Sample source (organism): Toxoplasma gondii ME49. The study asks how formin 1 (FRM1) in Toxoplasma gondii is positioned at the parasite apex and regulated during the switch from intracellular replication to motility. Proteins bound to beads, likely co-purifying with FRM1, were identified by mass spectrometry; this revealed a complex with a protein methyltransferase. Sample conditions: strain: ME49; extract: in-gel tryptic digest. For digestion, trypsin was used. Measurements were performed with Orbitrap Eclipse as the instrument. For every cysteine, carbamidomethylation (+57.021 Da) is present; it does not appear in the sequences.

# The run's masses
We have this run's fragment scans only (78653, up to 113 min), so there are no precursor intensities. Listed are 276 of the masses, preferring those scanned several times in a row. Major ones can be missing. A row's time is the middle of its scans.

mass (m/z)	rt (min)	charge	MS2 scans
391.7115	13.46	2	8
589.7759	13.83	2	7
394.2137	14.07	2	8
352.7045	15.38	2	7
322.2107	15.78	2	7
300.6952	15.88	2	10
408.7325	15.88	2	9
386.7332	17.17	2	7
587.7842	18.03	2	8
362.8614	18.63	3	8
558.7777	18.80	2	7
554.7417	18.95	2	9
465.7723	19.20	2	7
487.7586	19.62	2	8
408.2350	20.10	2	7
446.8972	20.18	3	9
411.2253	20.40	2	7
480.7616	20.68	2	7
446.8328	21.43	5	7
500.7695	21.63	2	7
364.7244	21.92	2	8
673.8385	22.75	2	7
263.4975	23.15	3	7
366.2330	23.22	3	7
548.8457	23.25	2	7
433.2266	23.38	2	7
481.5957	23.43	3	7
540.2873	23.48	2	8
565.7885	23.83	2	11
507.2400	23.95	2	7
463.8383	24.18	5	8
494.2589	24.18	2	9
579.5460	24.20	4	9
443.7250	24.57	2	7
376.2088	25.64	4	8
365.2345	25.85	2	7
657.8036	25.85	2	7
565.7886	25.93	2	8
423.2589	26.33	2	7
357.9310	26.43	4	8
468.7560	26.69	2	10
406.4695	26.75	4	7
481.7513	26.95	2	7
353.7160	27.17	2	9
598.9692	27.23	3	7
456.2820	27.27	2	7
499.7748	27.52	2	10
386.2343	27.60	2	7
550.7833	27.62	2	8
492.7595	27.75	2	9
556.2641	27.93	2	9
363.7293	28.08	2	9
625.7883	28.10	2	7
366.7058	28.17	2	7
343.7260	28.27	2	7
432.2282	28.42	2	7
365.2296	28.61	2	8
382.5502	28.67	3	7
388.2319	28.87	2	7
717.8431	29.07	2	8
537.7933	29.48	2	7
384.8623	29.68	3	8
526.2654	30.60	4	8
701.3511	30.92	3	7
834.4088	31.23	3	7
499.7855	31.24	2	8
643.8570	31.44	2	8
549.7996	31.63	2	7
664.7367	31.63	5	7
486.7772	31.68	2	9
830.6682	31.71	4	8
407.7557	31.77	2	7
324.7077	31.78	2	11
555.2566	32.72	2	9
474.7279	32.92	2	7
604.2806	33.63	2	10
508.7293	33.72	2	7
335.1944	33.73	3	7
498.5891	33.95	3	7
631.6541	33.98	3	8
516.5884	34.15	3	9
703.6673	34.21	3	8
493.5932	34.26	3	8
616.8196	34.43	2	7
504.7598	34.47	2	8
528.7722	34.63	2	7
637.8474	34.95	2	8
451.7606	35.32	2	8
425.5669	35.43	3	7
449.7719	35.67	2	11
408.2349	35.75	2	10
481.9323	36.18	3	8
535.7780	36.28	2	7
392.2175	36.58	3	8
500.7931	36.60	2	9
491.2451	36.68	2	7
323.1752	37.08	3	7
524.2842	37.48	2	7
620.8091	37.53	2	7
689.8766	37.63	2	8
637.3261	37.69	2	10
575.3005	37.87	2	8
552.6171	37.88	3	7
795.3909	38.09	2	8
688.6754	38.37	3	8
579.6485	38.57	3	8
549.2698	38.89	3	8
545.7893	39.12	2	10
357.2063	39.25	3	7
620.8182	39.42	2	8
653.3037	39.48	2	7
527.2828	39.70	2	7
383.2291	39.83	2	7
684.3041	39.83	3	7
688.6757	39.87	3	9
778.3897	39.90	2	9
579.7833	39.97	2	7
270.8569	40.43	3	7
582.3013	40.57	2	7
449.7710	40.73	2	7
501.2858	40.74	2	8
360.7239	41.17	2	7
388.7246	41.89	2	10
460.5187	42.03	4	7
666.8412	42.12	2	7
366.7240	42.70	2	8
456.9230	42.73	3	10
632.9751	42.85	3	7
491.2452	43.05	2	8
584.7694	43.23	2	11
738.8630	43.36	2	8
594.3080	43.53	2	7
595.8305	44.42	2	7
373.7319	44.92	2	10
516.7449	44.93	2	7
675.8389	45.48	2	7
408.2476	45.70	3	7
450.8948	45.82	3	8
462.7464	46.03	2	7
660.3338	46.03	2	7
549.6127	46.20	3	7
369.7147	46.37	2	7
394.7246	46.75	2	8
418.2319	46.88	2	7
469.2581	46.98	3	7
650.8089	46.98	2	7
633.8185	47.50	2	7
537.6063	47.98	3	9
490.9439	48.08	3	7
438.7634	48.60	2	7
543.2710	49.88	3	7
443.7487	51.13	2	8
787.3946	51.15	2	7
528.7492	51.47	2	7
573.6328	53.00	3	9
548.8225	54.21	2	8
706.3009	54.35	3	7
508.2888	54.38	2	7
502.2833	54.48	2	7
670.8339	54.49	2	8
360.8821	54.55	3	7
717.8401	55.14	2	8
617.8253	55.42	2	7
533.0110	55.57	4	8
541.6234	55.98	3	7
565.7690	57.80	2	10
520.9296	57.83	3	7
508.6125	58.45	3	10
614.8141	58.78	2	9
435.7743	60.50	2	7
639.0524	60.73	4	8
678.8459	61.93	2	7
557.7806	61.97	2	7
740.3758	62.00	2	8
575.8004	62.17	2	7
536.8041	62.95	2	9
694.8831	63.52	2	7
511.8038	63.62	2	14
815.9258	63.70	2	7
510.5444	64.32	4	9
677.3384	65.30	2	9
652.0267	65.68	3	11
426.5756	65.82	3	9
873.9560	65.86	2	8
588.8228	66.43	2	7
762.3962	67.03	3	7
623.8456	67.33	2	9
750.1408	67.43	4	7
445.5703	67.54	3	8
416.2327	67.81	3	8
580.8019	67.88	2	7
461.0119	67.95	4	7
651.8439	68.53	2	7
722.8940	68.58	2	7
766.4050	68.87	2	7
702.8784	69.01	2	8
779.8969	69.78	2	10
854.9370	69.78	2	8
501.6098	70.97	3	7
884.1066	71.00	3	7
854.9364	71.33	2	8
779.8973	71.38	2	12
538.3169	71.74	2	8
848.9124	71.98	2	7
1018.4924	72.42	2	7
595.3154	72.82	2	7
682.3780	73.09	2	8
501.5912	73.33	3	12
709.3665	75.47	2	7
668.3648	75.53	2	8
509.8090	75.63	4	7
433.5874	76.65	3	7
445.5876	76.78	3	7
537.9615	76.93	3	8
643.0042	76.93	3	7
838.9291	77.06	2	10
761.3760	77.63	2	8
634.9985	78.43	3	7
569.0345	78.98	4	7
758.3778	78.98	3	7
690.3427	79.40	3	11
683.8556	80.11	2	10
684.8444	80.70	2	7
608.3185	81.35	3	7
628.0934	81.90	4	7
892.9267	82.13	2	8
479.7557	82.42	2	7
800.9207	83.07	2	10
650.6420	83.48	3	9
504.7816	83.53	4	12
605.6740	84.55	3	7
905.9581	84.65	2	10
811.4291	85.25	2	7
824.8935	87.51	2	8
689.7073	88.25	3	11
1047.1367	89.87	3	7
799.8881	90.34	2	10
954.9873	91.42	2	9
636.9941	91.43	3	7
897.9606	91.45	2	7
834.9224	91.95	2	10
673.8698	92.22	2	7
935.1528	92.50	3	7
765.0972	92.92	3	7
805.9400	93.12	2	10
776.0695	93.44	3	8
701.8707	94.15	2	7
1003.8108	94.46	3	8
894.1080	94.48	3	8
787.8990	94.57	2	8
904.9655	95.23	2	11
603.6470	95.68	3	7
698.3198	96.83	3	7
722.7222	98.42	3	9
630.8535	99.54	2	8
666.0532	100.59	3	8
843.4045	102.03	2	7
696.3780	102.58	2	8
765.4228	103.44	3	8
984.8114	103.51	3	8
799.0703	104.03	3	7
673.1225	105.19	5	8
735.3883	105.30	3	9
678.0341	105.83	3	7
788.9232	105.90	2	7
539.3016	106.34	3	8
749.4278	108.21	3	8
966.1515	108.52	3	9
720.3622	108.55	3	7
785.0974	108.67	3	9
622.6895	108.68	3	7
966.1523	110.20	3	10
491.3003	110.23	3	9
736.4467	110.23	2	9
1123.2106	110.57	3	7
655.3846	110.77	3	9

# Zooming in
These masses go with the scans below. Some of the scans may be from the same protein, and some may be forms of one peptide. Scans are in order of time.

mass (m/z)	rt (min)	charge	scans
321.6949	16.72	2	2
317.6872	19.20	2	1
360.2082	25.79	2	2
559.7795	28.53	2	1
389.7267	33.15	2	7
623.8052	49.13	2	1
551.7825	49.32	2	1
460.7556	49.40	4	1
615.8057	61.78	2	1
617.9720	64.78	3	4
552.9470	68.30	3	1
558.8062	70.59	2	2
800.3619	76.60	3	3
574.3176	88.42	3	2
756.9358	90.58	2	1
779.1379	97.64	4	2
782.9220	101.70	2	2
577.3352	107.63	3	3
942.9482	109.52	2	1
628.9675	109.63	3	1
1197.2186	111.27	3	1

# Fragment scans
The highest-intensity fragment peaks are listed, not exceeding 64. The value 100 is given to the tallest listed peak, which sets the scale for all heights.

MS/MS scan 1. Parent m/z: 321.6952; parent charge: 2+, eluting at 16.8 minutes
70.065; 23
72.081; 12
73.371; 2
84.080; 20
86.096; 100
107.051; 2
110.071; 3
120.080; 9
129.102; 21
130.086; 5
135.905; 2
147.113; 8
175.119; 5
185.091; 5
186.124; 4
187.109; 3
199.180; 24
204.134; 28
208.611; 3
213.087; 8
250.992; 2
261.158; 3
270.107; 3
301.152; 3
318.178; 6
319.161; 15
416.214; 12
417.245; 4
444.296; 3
Ion assignments: no assignments
What it could be: not identified

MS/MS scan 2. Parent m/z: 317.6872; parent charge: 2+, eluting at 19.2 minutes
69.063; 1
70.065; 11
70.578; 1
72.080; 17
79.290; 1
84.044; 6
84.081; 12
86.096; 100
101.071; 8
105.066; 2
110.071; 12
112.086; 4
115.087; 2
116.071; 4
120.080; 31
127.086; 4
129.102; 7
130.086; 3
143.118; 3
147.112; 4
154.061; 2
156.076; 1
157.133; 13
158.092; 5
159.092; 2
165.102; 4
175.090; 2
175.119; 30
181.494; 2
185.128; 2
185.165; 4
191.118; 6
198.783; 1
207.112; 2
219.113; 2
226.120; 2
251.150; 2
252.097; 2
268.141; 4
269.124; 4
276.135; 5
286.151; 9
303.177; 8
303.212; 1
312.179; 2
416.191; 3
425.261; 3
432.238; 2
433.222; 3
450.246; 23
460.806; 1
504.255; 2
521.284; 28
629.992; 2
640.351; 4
Ion assignments: no assignments
What it could be: unassigned

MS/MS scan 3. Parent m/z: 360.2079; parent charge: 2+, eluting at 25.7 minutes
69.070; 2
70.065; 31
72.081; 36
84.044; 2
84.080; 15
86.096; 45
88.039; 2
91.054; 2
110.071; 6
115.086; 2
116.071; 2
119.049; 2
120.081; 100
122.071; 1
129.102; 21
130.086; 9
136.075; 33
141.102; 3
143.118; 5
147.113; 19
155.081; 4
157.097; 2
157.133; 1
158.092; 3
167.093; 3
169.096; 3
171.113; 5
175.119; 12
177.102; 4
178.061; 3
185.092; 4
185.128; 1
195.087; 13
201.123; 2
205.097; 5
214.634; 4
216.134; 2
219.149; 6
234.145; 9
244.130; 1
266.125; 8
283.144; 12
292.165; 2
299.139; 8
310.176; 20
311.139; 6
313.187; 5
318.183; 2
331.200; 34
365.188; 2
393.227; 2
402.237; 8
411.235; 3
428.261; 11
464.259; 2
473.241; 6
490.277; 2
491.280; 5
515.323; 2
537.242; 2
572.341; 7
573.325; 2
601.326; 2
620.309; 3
Ion assignments: 120.081 = immonium F, 86.096 = immonium L/I, 331.200 = y3, 70.065 = immonium P, 129.102 = y1-H2O, 147.113 = y1, 84.080 = immonium K-NH3, 130.086 = y1-NH3, 234.145 = y2, 402.237 = y4, 572.341 = y6, 171.113 = int. GL, 143.118 = int. GL-CO, 313.187 = y3-H2O, 205.097 = b2, 177.102 = a2, 185.092 = int. PS, 141.102 = int. AP-CO, 169.096 = int. AP, 216.134 = y2-H2O, 157.097 = int. PS-CO, 318.183 = b3, 515.323 = y5, 157.133 = int. LA-CO, 185.128 = int. LA
What it could be:
- FGLAPSK 99%
Source protein: Cell division protein CDC48AP (CDC48AP, A0A125YJG8)

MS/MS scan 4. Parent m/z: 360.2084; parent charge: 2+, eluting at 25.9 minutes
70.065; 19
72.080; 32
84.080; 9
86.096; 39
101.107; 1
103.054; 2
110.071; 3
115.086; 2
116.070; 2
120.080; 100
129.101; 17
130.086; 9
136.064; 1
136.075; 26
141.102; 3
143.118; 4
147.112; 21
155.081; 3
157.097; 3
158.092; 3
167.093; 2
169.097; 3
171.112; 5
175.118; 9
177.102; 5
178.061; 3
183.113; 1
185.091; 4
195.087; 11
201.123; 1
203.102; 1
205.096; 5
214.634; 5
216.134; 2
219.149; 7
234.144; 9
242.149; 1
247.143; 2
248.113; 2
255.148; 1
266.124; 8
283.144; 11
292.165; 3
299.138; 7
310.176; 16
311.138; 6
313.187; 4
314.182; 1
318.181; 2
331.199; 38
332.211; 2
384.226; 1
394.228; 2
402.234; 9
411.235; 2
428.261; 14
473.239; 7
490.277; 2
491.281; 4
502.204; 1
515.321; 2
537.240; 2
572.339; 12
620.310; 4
The same precursor as scan 3 and at about the same time. The peaks in common include scan 3's b2, b3, y1, y2, y3, y4, y5 and y6.
Ion assignments: 120.080 = immonium F, 86.096 = immonium L/I, 331.199 = y3, 147.112 = y1, 70.065 = immonium P, 129.101 = y1-H2O, 572.339 = y6, 402.234 = y4, 84.080 = immonium K-NH3, 234.144 = y2, 130.086 = y1-NH3, 171.112 = int. GL, 205.096 = b2, 177.102 = a2, 313.187 = y3-H2O, 143.118 = int. GL-CO, 185.091 = int. PS, 169.097 = int. AP, 157.097 = int. PS-CO, 141.102 = int. AP-CO, 216.134 = y2-H2O, 318.181 = b3, 515.321 = y5, 384.226 = y4-H2O, 101.107 = immonium K, 242.149 = int. GLA
What it could be:
- FGLAPSK 99%
Source protein: Cell division protein CDC48AP (CDC48AP, A0A125YJG8)

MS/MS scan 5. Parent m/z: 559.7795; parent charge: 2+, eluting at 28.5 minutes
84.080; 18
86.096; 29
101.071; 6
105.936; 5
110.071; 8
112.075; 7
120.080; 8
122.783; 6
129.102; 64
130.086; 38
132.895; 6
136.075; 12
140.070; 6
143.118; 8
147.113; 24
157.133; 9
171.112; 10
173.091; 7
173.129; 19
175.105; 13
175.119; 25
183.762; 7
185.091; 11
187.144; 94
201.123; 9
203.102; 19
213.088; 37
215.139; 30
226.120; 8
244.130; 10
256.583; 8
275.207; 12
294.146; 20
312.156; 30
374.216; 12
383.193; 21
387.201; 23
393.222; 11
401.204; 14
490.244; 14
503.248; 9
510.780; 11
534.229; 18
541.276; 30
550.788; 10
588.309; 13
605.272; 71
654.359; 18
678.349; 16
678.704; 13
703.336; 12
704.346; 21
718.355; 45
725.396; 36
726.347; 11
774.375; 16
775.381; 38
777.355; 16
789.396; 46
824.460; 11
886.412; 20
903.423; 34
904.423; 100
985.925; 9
Ion assignments: 605.272 = y5, 789.396 = y7, 718.355 = y6, 213.088 = b2-H2O, 725.396 = y7-CH4SO, 312.156 = b3-H2O, 541.276 = y5-CH4SO, 86.096 = immonium L/I, 175.119 = y1, 387.201 = y3, 383.193 = b4-H2O, 203.102 = a2, 534.229 = y4, 654.359 = y6-CH4SO, 401.204 = b4, 824.460 = y8-CH4SO
What it could be:
- ETVAIAM(ox)PDR 99%
Source protein: Cell division protein CDC48AP (CDC48AP, A0A125YJG8)

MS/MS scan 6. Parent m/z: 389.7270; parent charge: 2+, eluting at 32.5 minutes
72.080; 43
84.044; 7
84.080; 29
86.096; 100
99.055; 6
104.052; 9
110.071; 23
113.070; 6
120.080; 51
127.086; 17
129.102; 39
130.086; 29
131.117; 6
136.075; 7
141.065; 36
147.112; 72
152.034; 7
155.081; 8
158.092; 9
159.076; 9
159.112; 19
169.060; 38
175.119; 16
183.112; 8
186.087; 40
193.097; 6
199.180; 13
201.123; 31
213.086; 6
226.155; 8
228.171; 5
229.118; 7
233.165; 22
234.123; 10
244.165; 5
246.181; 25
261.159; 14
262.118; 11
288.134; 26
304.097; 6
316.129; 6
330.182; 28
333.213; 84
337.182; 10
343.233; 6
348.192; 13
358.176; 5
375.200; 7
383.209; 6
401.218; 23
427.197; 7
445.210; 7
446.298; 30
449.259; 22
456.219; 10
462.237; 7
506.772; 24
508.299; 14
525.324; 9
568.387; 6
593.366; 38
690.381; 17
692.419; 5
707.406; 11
Ion assignments: 86.096 = immonium L/I, 333.213 = y3, 147.112 = y1, 120.080 = immonium F, 72.080 = immonium V, 186.087 = b2, 129.102 = y1-H2O, 169.060 = b2-NH3, 593.366 = y5, 201.123 = int. IS, 446.298 = y4, 84.080 = immonium K-NH3, 130.086 = y1-NH3, 330.182 = int. FIS-H2O, 246.181 = y2, 233.165 = int. FI-CO, 690.381 = y6-NH3, 261.159 = int. FI, 348.192 = int. FIS, 707.406 = y6, 262.118 = int. NF, 234.123 = int. NF-CO, 158.092 = a2, 183.112 = int. IS-H2O, 462.237 = int. NFIS, 375.200 = int. NFI, 316.129 = b3-NH3, 228.171 = y2-H2O
What it could be:
- ANFISVK 99%
Source protein: Cell division protein CDC48AP (CDC48AP, A0A125YJG8)

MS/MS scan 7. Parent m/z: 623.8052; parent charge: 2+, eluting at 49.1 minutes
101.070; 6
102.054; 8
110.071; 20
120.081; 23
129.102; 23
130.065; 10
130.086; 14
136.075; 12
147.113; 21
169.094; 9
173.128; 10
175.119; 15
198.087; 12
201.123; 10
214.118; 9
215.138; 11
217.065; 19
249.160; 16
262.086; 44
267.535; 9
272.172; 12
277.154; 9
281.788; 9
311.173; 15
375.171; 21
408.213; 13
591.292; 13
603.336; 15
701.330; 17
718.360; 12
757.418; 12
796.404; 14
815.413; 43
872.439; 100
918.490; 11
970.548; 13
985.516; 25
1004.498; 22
Ion assignments: 872.439 = y8, 262.086 = b2, 815.413 = y7, 985.516 = y9, 129.102 = y1-H2O, 375.171 = b3, 147.113 = y1, 701.330 = y6-NH3, 311.173 = b3-CH4SO, 603.336 = y5, 130.086 = y1-NH3, 408.213 = y7^2+, 718.360 = y6, 198.087 = b2-CH4SO, 102.054 = immonium E
What it could be:
- M(ox)NLGPDVDLEK 99%
Source protein: Cell division protein CDC48AP (CDC48AP, A0A125YJG8)

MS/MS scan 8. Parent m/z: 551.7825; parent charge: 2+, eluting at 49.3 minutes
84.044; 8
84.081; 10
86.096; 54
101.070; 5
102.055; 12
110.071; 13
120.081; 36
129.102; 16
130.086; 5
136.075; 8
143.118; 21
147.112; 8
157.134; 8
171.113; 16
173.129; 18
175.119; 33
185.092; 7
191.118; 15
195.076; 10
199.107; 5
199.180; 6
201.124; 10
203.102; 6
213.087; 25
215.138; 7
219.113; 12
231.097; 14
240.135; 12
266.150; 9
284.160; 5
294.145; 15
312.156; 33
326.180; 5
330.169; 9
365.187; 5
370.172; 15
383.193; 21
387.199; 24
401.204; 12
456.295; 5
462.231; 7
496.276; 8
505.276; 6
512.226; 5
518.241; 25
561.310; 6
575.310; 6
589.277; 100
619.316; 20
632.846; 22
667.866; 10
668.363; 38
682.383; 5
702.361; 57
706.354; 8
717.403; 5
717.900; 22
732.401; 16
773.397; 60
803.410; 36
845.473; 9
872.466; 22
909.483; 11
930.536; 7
Relative to scan 5, this peptide measures about 15.99 Da lighter. The peaks in common include that scan's b4, y1 and y3. Moved by the same mass: scan 5's y4 to 518.241, y5 to 589.277, y6 to 702.361, y7 to 773.397.
Ion assignments: 589.277 = y5, 773.397 = y7, 702.361 = y6, 86.096 = immonium L/I, 312.156 = b3-H2O, 175.119 = y1, 518.241 = y4, 213.087 = b2-H2O, 387.199 = y3, 872.466 = y8, 143.118 = int. VA-CO, 383.193 = b4-H2O, 173.129 = int. TV-CO, 171.113 = int. VA, 370.172 = y3-NH3, 231.097 = b2, 401.204 = b4, 102.055 = a1, 201.124 = int. TV, 330.169 = b3, 84.044 = immonium E-H2O, 496.276 = b5-H2O, 203.102 = a2
What it could be:
- ETVAIAMPDR 99%
Source protein: Cell division protein CDC48AP (CDC48AP, A0A125YJG8)

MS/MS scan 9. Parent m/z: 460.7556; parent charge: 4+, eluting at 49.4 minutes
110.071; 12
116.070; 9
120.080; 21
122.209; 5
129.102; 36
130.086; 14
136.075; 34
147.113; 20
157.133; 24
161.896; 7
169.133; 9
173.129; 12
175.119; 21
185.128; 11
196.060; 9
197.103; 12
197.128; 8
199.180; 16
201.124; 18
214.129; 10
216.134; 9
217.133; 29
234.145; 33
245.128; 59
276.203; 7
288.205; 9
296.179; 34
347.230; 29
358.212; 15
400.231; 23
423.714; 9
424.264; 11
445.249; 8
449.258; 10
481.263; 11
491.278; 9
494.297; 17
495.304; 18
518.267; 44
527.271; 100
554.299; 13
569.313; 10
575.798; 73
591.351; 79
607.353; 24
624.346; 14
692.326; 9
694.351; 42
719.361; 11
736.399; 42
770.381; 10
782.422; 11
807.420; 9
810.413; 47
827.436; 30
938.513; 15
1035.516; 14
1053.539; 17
Ion assignments: 527.271 = b10^2+, 591.351 = y5, 575.798 = b11^2+, 245.128 = int. PF, 810.413 = b8, 518.267 = b10-H2O^2+, 129.102 = y1-H2O, 296.179 = y5^2+, 234.145 = y2, 217.133 = int. PF-CO, 347.230 = y3, 157.133 = int. LA-CO, 120.080 = immonium F, 147.113 = y1, 495.304 = b5, 201.124 = int. IS, 1053.539 = b10, 494.297 = y4, 938.513 = b9, 358.212 = int. PFI, 1035.516 = b10-H2O, 130.086 = y1-NH3, 624.346 = b6, 197.103 = b2-NH3, 173.129 = int. IS-CO, 424.264 = b4, 185.128 = int. LA, 782.422 = a8, 214.129 = b2, 169.133 = int. PV-CO, 216.134 = y2-H2O, 445.249 = int. PFIS, 197.128 = int. PV
What it could be:
- GRPLAEGEKDPVPFISK 99%
Source protein: Cell division protein CDC48AP (CDC48AP, A0A125YJG8)

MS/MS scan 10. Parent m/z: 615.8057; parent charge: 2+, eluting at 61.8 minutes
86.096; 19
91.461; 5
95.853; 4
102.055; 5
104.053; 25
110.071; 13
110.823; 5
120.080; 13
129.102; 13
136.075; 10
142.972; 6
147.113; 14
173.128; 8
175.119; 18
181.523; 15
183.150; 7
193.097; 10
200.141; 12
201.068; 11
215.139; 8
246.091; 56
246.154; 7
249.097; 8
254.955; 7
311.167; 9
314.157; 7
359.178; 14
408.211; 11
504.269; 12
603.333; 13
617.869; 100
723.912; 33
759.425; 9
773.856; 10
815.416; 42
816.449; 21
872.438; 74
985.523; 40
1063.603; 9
Relative to scan 7, this peptide measures about 16.00 Da lighter. Recurring here: that scan's y1, y5, y7, y7^2+, y8 and y9. Shifted by that mass: that scan's b2 to 246.091, b3 to 359.178.
Ion assignments: 872.438 = y8, 246.091 = b2, 815.416 = y7, 985.523 = y9, 104.053 = immonium M, 86.096 = immonium L/I, 147.113 = y1, 359.178 = b3, 603.333 = y5, 129.102 = y1-H2O, 504.269 = y4, 408.211 = y7^2+, 102.055 = immonium E
What it could be:
- MNLGPDVDLEK 99%
Source protein: Cell division protein CDC48AP (CDC48AP, A0A125YJG8)

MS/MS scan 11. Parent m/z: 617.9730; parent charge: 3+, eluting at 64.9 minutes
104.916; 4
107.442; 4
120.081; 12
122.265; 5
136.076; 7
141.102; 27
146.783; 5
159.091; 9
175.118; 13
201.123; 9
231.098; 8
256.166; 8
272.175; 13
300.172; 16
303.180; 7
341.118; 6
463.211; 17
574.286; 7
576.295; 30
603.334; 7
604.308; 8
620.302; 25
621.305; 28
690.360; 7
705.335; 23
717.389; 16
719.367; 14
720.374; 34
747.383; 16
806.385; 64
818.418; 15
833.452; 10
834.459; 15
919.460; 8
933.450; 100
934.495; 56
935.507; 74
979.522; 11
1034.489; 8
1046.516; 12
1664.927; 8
Ion assignments: 933.450 = b9, 806.385 = y6, 576.295 = y4, 705.335 = y5, 463.211 = y3, 747.383 = b7, 818.418 = b8, 175.118 = y1, 1046.516 = b10, 120.081 = immonium F, 1034.489 = y8, 231.098 = int. TE, 919.460 = y7, 574.286 = b11^2+, 690.360 = b6, 303.180 = y2, 603.334 = b5
What it could be:
- RLEGFSGADITEICQR 99%
Source protein: Cell division protein CDC48AP (CDC48AP, A0A125YJG8)

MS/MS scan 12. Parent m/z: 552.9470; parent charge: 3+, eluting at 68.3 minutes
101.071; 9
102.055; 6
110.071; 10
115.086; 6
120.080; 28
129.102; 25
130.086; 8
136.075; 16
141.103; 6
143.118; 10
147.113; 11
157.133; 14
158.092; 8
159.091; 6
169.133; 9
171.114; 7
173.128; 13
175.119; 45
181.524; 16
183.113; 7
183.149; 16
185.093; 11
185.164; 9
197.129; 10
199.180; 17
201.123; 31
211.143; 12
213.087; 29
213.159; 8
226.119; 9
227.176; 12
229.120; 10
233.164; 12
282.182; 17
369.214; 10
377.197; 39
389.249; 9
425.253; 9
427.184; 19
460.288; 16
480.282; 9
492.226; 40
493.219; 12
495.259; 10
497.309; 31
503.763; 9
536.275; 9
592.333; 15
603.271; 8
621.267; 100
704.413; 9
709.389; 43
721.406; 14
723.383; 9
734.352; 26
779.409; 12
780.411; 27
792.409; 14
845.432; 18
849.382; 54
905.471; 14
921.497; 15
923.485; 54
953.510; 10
Ion assignments: 621.267 = y5, 923.485 = b9, 849.382 = y7, 175.119 = y1, 709.389 = b7, 492.226 = y4, 377.197 = y3, 201.123 = int. DI-CO, 497.309 = b5, 213.087 = int. PD, 734.352 = y6, 427.184 = int. PDVD, 282.182 = int. PLA, 183.149 = int. PL-CO, 905.471 = b9-H2O, 211.143 = int. PL, 185.093 = int. SP, 369.214 = int. SPLA, 229.120 = int. DI, 480.282 = b5-NH3, 158.092 = y1-NH3, 102.055 = immonium E
What it could be:
- KSPLAPDVDIEDMAR 99%
Source protein: Cell division protein CDC48AP (CDC48AP, A0A125YJG8)

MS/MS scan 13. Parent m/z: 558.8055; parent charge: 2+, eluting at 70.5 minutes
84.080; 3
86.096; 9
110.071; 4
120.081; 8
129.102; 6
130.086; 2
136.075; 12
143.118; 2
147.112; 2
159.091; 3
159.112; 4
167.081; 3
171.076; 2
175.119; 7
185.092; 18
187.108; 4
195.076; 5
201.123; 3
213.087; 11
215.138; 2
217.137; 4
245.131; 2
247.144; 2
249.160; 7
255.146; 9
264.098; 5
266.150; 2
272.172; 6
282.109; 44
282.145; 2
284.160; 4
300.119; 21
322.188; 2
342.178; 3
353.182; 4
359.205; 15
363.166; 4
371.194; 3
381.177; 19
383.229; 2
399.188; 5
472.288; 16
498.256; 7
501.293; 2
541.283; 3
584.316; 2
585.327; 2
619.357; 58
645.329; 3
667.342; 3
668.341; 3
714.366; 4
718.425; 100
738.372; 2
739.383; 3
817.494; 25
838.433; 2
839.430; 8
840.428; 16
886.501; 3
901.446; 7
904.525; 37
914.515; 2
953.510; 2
Ion assignments: 718.425 = y6, 619.357 = y5, 282.109 = b3-H2O, 904.525 = y8, 817.494 = y7, 300.119 = b3, 381.177 = b4-H2O, 185.092 = a2, 472.288 = y4, 359.205 = y3, 213.087 = b2, 255.146 = y2-NH3, 86.096 = immonium L/I, 120.081 = immonium F, 175.119 = y1, 498.256 = b5, 272.172 = y2, 399.188 = b4, 195.076 = b2-H2O, 187.108 = int. SV, 159.112 = int. SV-CO, 284.160 = int. PSV, 371.194 = a4, 342.178 = y3-NH3, 201.123 = int. LS, 645.329 = b6, 247.144 = int. VF, 266.150 = int. PSV-H2O, 383.229 = int. PSVV, 501.293 = y9^2+
What it could be:
- DPSVVFLSPR 99%
Source protein: Cell division protein CDC48AP (CDC48AP, A0A125YJG8)

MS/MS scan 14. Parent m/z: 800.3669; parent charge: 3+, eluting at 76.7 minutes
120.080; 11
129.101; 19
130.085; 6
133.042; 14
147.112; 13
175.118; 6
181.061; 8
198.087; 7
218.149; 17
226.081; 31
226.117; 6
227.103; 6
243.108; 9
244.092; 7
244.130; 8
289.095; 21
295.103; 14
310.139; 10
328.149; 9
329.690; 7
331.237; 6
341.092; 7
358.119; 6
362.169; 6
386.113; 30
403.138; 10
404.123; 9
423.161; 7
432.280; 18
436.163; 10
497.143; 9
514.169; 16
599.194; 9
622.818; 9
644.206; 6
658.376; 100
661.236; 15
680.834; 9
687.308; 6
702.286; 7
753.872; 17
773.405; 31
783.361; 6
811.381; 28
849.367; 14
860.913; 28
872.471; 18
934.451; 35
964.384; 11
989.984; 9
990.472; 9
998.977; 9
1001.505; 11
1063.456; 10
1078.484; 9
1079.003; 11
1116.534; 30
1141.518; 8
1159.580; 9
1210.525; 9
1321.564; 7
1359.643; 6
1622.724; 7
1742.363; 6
Ion assignments: 658.376 = y6, 934.451 = y16^2+, 226.081 = b2-H2O, 773.405 = y7, 1116.534 = y10, 386.113 = b3-H2O, 860.913 = y15^2+, 811.381 = y14^2+, 289.095 = int. CQ, 129.101 = y1-H2O, 872.471 = y8, 432.280 = y4, 218.149 = y2, 753.872 = y13^2+, 514.169 = b4-H2O, 661.236 = b5-H2O, 133.042 = immonium C(cam), 147.112 = y1, 1001.505 = y9, 120.080 = immonium F, 310.139 = int. PET-H2O, 403.138 = int. NCQ, 436.163 = int. CQF, 1078.484 = y18^2+, 622.818 = y11^2+, 328.149 = int. PET, 404.123 = b3, 244.130 = int. DK, 244.092 = b2, 329.690 = y6^2+, 227.103 = int. PE, 331.237 = y3, 362.169 = int. FVD, 1359.643 = y12, 130.085 = y1-NH3
What it could be:
- ENCQFVDFDKDEVDPETLAK 90%
Source protein: Cell division protein CDC48AP (CDC48AP, A0A125YJG8)

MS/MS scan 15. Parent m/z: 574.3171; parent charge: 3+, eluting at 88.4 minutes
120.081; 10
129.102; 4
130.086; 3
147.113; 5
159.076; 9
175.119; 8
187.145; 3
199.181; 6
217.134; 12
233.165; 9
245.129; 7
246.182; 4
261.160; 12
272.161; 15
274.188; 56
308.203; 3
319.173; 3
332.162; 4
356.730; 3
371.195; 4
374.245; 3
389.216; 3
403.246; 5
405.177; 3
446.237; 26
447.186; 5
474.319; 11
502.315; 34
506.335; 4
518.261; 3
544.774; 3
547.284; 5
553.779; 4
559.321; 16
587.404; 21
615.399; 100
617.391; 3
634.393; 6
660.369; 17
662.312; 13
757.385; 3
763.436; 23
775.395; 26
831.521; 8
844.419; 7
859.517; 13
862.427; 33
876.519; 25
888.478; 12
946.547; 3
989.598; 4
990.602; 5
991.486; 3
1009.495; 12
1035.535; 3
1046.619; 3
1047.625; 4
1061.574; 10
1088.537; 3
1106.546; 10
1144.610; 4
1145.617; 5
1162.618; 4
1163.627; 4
Ion assignments: 615.399 = b5, 274.188 = y2, 502.315 = b4, 862.427 = y8, 446.237 = y4, 775.395 = y7, 587.404 = a5, 660.369 = y6, 559.321 = y5, 859.517 = b7, 217.134 = int. PF-CO, 1009.495 = y9, 474.319 = a4, 1061.574 = b9, 120.081 = b2-NH3^2+, 1106.546 = y10, 175.119 = y1, 831.521 = a7, 245.129 = int. PF, 844.419 = y8-H2O, 447.186 = int. PFSD, 403.246 = b3, 1145.617 = b10-H2O M+1, 1144.610 = b10-H2O, 553.779 = y10^2+, 1163.627 = b10 M+1, 332.162 = int. PFS, 1162.618 = b10, 544.774 = y10-H2O^2+, 389.216 = y3, 1088.537 = y10-H2O, 356.730 = b6^2+, 991.486 = y9-H2O, 757.385 = y7-H2O, 946.547 = b8, 308.203 = b5^2+
What it could be:
- RVFVLPFSDTLGDVR 99%
Source protein: Cell division protein CDC48AP (CDC48AP, A0A125YJG8)
Probable co-eluting peptide: TGLLEQFLVK (2+), giving 147.113 = y1, 159.076 = b2, 246.182 = y2, 272.161 = b3, 506.335 = y4, 634.393 = y5, 763.436 = y6, 876.519 = y7, 989.598 = y8, 1046.619 = y9

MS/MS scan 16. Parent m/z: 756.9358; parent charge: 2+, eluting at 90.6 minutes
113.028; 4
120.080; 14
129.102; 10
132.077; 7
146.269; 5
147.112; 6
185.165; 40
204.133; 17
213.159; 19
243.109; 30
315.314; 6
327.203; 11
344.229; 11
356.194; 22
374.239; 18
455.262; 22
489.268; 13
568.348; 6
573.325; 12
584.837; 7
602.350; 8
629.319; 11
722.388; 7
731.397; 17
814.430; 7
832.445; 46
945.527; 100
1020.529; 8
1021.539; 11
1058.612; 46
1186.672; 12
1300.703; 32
Ion assignments: 945.527 = y9, 832.445 = y8, 1058.612 = y10, 185.165 = a2, 1300.703 = y12, 243.109 = int. NQ, 455.262 = b4, 356.194 = int. INQ, 213.159 = b2, 374.239 = y4, 204.133 = y2, 731.397 = y7, 489.268 = y5, 1186.672 = y11, 327.203 = b3, 129.102 = y1-H2O, 602.350 = y6, 584.837 = y11-H2O^2+, 814.430 = y8-H2O, 568.348 = b5, 147.112 = y1
What it could be:
- VINQILTEIDGIGK 99%
Source protein: Cell division protein CDC48AP (CDC48AP, A0A125YJG8)

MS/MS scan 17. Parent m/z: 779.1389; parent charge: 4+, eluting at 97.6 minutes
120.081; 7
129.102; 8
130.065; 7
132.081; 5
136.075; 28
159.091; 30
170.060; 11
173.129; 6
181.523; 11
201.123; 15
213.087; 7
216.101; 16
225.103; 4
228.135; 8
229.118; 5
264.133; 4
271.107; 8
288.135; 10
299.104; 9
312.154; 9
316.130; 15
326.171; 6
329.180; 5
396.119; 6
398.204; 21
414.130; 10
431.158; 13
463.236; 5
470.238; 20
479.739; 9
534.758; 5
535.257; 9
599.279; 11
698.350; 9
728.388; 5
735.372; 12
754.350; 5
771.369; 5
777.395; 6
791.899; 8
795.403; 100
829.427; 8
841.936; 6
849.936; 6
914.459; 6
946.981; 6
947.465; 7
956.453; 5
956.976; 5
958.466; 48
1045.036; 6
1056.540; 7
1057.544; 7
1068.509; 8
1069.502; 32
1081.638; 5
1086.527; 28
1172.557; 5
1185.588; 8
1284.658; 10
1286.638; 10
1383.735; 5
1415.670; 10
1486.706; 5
Ion assignments: 795.403 = y7, 958.466 = y8, 1069.502 = y9-NH3, 159.091 = immonium W, 1086.527 = y9, 136.075 = immonium Y, 398.204 = y7^2+, 470.238 = y4, 201.123 = int. TV, 316.130 = b2, 431.158 = b3, 599.279 = y5, 1286.638 = y11, 1415.670 = y12, 288.135 = a2, 479.739 = y8^2+, 698.350 = y6, 535.257 = y9-NH3^2+, 791.899 = b14-NH3^2+, 129.102 = y1-H2O, 1185.588 = y10, 228.135 = int. VQ, 1068.509 = y9-H2O, 777.395 = y7-H2O, 173.129 = int. TV-CO, 326.171 = int. PVE, 849.936 = b15^2+, 914.459 = b16^2+, 229.118 = int. DI, 771.369 = b7, 956.453 = b17-NH3^2+, 329.180 = int. TVQ, 1486.706 = b13, 534.758 = y9-H2O^2+
What it could be:
- WEDIGGLTEVKEELVETVQYPVEHGEK 99%
Source protein: Cell division protein CDC48AP (CDC48AP, A0A125YJG8)

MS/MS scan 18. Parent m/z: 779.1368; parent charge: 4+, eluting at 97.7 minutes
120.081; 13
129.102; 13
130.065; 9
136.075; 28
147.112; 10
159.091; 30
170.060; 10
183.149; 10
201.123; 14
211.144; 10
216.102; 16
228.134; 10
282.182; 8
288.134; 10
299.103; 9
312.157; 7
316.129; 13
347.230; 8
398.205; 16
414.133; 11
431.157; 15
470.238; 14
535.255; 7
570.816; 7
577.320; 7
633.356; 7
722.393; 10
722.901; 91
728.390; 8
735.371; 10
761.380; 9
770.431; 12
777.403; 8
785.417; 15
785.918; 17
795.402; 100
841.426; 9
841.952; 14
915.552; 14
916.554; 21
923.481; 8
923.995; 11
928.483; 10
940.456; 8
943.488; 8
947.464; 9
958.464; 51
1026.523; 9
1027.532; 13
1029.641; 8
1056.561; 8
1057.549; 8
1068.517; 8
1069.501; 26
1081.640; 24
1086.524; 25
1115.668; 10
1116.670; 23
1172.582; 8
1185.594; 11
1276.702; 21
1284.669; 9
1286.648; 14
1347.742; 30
The same precursor as scan 17 and at about the same time. The peaks in common include that scan's b3, y4, y7, y7^2+, y8, y9, y10 and y11.
Ion assignments: 795.402 = y7, 958.464 = y8, 159.091 = immonium W, 136.075 = immonium Y, 1069.501 = y9-NH3, 1086.524 = y9, 398.205 = y7^2+, 431.157 = b3, 470.238 = y4, 1286.648 = y11, 316.129 = b2, 129.102 = y1-H2O, 1185.594 = y10, 228.134 = int. IGG, 288.134 = a2, 147.112 = y1, 841.426 = b15-NH3^2+, 940.456 = y8-H2O, 1068.517 = y9-H2O, 535.255 = y9-NH3^2+
What it could be:
- WEDIGGLTEVKEELVETVQYPVEHGEK 90%
Source protein: Cell division protein CDC48AP (CDC48AP, A0A125YJG8)
Probable co-eluting peptide: LPACSLGDLVLATVK (2+), giving 211.144 = b2, 282.182 = b3, 347.230 = y3, 915.552 = y9, 1115.668 = y11

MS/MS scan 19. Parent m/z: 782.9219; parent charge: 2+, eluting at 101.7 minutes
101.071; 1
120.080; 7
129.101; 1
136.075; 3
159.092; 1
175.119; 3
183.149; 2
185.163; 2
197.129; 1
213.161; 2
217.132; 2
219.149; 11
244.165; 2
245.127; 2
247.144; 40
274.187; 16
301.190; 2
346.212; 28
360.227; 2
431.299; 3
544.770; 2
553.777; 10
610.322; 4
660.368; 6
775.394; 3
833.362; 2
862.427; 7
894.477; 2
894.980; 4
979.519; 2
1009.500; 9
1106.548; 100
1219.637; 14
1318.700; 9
Against scan 15, the neutral mass is about 156.10 Da lighter. Recurring here: that scan's y1, y2, y6, y7, y8, y9, y10 and y10^2+. Shifted by that mass: scan 15's b3 to 247.144 (b2 here), b4 to 346.212 (b3 here).
Ion assignments: 1106.548 = y10, 247.144 = b2, 346.212 = b3, 274.187 = y2, 1219.637 = y11, 219.149 = a2, 553.777 = y10^2+, 1009.500 = y9, 1318.700 = y12, 120.080 = immonium F, 862.427 = y8, 660.368 = y6, 610.322 = y11^2+, 775.394 = y7, 175.119 = y1, 360.227 = int. FVL, 544.770 = y10-H2O^2+, 213.161 = int. VL, 217.132 = int. PF-CO, 245.127 = int. PF, 185.163 = int. VL-CO
What it could be:
- VFVLPFSDTLGDVR 99%
Source protein: Cell division protein CDC48AP (CDC48AP, A0A125YJG8)

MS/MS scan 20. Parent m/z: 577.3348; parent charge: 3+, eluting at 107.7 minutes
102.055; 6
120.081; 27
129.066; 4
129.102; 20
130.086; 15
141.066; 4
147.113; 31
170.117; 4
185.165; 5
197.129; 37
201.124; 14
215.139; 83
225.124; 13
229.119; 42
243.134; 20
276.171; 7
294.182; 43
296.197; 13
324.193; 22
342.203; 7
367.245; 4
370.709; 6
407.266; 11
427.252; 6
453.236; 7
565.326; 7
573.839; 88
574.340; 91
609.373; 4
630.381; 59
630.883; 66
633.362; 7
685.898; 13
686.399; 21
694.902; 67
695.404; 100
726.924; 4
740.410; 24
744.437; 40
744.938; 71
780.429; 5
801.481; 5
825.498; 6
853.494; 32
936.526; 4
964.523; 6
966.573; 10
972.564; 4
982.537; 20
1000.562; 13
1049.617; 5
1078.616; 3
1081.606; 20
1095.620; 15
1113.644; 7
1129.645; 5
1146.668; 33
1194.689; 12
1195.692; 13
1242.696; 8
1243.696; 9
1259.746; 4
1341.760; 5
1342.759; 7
Ion assignments: 695.404 = y11^2+ M+1, 574.340 = y9^2+ M+1, 573.839 = y9^2+, 215.139 = a2, 744.938 = y12^2+ M+1, 694.902 = y11^2+, 630.883 = y10^2+ M+1, 630.381 = y10^2+, 294.182 = y2, 229.119 = int. VE, 744.437 = y12^2+, 1146.668 = y9, 147.113 = y1, 120.081 = immonium F, 740.410 = int. PLRFPE, 324.193 = b3-H2O, 686.399 = y11-H2O^2+ M+1, 243.134 = b2, 129.102 = y1-H2O, 130.086 = y1-NH3, 201.124 = int. VE-CO, 685.898 = y11-H2O^2+, 225.124 = b2-H2O, 1195.692 = b10 M+1, 1194.689 = b10, 407.266 = y3, 453.236 = b4-H2O, 633.362 = y5, 565.326 = y9-NH3^2+, 276.171 = y2-H2O, 342.203 = b3, 102.055 = a1, 1049.617 = y8, 780.429 = y6, 1129.645 = y9-NH3, 367.245 = int. PLR, 936.526 = y7, 1259.746 = y10
What it could be:
- ELVELPLRFPEIFK 99%
Source protein: Cell division protein CDC48AP (CDC48AP, A0A125YJG8)

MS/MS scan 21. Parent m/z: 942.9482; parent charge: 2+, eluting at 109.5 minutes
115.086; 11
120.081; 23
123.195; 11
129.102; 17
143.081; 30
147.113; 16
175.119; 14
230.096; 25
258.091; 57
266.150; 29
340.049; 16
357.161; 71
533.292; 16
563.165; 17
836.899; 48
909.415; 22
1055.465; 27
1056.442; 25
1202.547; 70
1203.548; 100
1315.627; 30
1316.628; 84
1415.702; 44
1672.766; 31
Ion assignments: 1203.548 = b11-H2O, 357.161 = int. PCV, 1202.547 = y10, 1315.627 = y11, 143.081 = b2, 1055.465 = y9, 120.081 = immonium F, 129.102 = y1-H2O, 533.292 = y5, 147.113 = y1, 115.086 = a2
What it could be:
- AAAPCVIFFDEMDSIAK 90%
Source protein: Cell division protein CDC48AP (CDC48AP, A0A125YJG8)

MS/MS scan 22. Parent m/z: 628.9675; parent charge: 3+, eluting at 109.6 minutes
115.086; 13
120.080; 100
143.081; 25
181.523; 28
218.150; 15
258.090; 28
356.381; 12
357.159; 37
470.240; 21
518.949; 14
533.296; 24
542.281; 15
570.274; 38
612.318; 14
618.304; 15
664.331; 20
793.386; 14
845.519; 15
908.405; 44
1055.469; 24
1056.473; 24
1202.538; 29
The same neutral mass as scan 21, at another charge and at about the same time. Recurring here: scan 21's b2, y5, y9 and y10.
Ion assignments: 120.080 = immonium F, 908.405 = y8, 570.274 = b6, 357.159 = int. PCV, 1202.538 = y10, 258.090 = int. PC, 143.081 = b2, 1056.473 = y9 M+1, 1055.469 = y9, 533.296 = y5, 470.240 = int. PCVI, 664.331 = y6, 218.150 = y2, 793.386 = y7, 115.086 = a2
What it could be:
- AAAPCVIFFDEMDSIAK 99%
Source protein: Cell division protein CDC48AP (CDC48AP, A0A125YJG8)

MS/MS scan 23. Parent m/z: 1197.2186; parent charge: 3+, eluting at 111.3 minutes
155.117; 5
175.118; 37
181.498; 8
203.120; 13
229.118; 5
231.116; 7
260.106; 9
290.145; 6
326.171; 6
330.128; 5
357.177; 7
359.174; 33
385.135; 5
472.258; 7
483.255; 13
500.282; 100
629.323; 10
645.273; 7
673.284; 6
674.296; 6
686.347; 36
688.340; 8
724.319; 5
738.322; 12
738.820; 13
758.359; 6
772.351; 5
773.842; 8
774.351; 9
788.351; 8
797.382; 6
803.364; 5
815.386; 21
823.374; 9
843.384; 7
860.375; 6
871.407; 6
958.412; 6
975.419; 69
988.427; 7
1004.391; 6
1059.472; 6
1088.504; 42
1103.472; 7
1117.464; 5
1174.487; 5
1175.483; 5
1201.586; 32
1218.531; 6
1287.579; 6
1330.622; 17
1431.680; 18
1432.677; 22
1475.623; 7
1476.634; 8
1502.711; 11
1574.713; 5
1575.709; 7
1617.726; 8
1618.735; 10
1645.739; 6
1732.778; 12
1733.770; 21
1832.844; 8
Ion assignments: 500.282 = y4, 975.419 = y8, 1088.504 = y9, 175.118 = y1, 686.347 = y6, 359.174 = b3, 1201.586 = y10, 1432.677 = y12 M+1, 1733.770 = y15 M+1, 815.386 = y7, 1431.680 = y12, 1330.622 = y11, 738.820 = b13^2+ M+1, 483.255 = y4-NH3, 203.120 = a2, 738.322 = b13^2+, 1732.778 = y15, 1502.711 = y13, 1618.735 = y14 M+1, 629.323 = y5, 823.374 = b15^2+, 260.106 = int. MQ, 1476.634 = b13 M+1, 1617.726 = y14, 688.340 = b6, 357.177 = int. QID, 1475.623 = b13, 231.116 = b2, 472.258 = b4, 1575.709 = b14 M+1, 797.382 = y7-H2O, 860.375 = b8, 1218.531 = b11, 1645.739 = b15, 326.171 = int. PLD, 290.145 = y2, 871.407 = b16-NH3^2+, 1574.713 = b14, 803.364 = b7, 330.128 = int. VDD, 229.118 = int. ID
What it could be:
- VMQIDTDGKDDQEVALVDDATELICEGEPLDR 99%
Source protein: Cell division protein CDC48AP (CDC48AP, A0A125YJG8)

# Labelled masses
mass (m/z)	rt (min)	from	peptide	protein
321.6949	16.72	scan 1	unassigned	-
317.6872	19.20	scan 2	unassigned	-
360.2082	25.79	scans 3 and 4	FGLAPSK	CDC48AP
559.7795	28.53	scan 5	ETVAIAM(ox)PDR	CDC48AP
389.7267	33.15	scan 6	ANFISVK	CDC48AP
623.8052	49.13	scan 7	M(ox)NLGPDVDLEK	CDC48AP
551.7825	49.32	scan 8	ETVAIAMPDR	CDC48AP
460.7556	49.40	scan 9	GRPLAEGEKDPVPFISK	CDC48AP
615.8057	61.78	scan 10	MNLGPDVDLEK	CDC48AP
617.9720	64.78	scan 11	RLEGFSGADITEICQR	CDC48AP
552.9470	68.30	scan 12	KSPLAPDVDIEDMAR	CDC48AP
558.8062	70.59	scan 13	DPSVVFLSPR	CDC48AP
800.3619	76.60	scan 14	ENCQFVDFDKDEVDPETLAK	CDC48AP
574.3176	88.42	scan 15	RVFVLPFSDTLGDVR	CDC48AP
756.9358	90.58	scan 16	VINQILTEIDGIGK	CDC48AP
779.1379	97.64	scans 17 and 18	WEDIGGLTEVKEELVETVQYPVEHGEK	CDC48AP
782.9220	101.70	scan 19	VFVLPFSDTLGDVR	CDC48AP
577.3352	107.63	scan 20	ELVELPLRFPEIFK	CDC48AP
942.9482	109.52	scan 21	AAAPCVIFFDEMDSIAK	CDC48AP
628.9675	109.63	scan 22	AAAPCVIFFDEMDSIAK	CDC48AP
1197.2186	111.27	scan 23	VMQIDTDGKDDQEVALVDDATELICEGEPLDR	CDC48AP

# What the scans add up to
- Scans 3, 4, 5, 6, 7, 8, 9, 10, 11, 12, 13, 14, 15, 16, 17, 18, 19, 20, 21, 22 and 23: 16 peptides of Cell division protein CDC48AP (CDC48AP, A0A125YJG8). These scans cover residues 256-265, 287-296, 334-348, 412-443, 469-482, 639-649, 676-695, 727-753, 757-763, 788-794, 819-835, 851-864, 914-944 and 961-977 of its 1044 residues.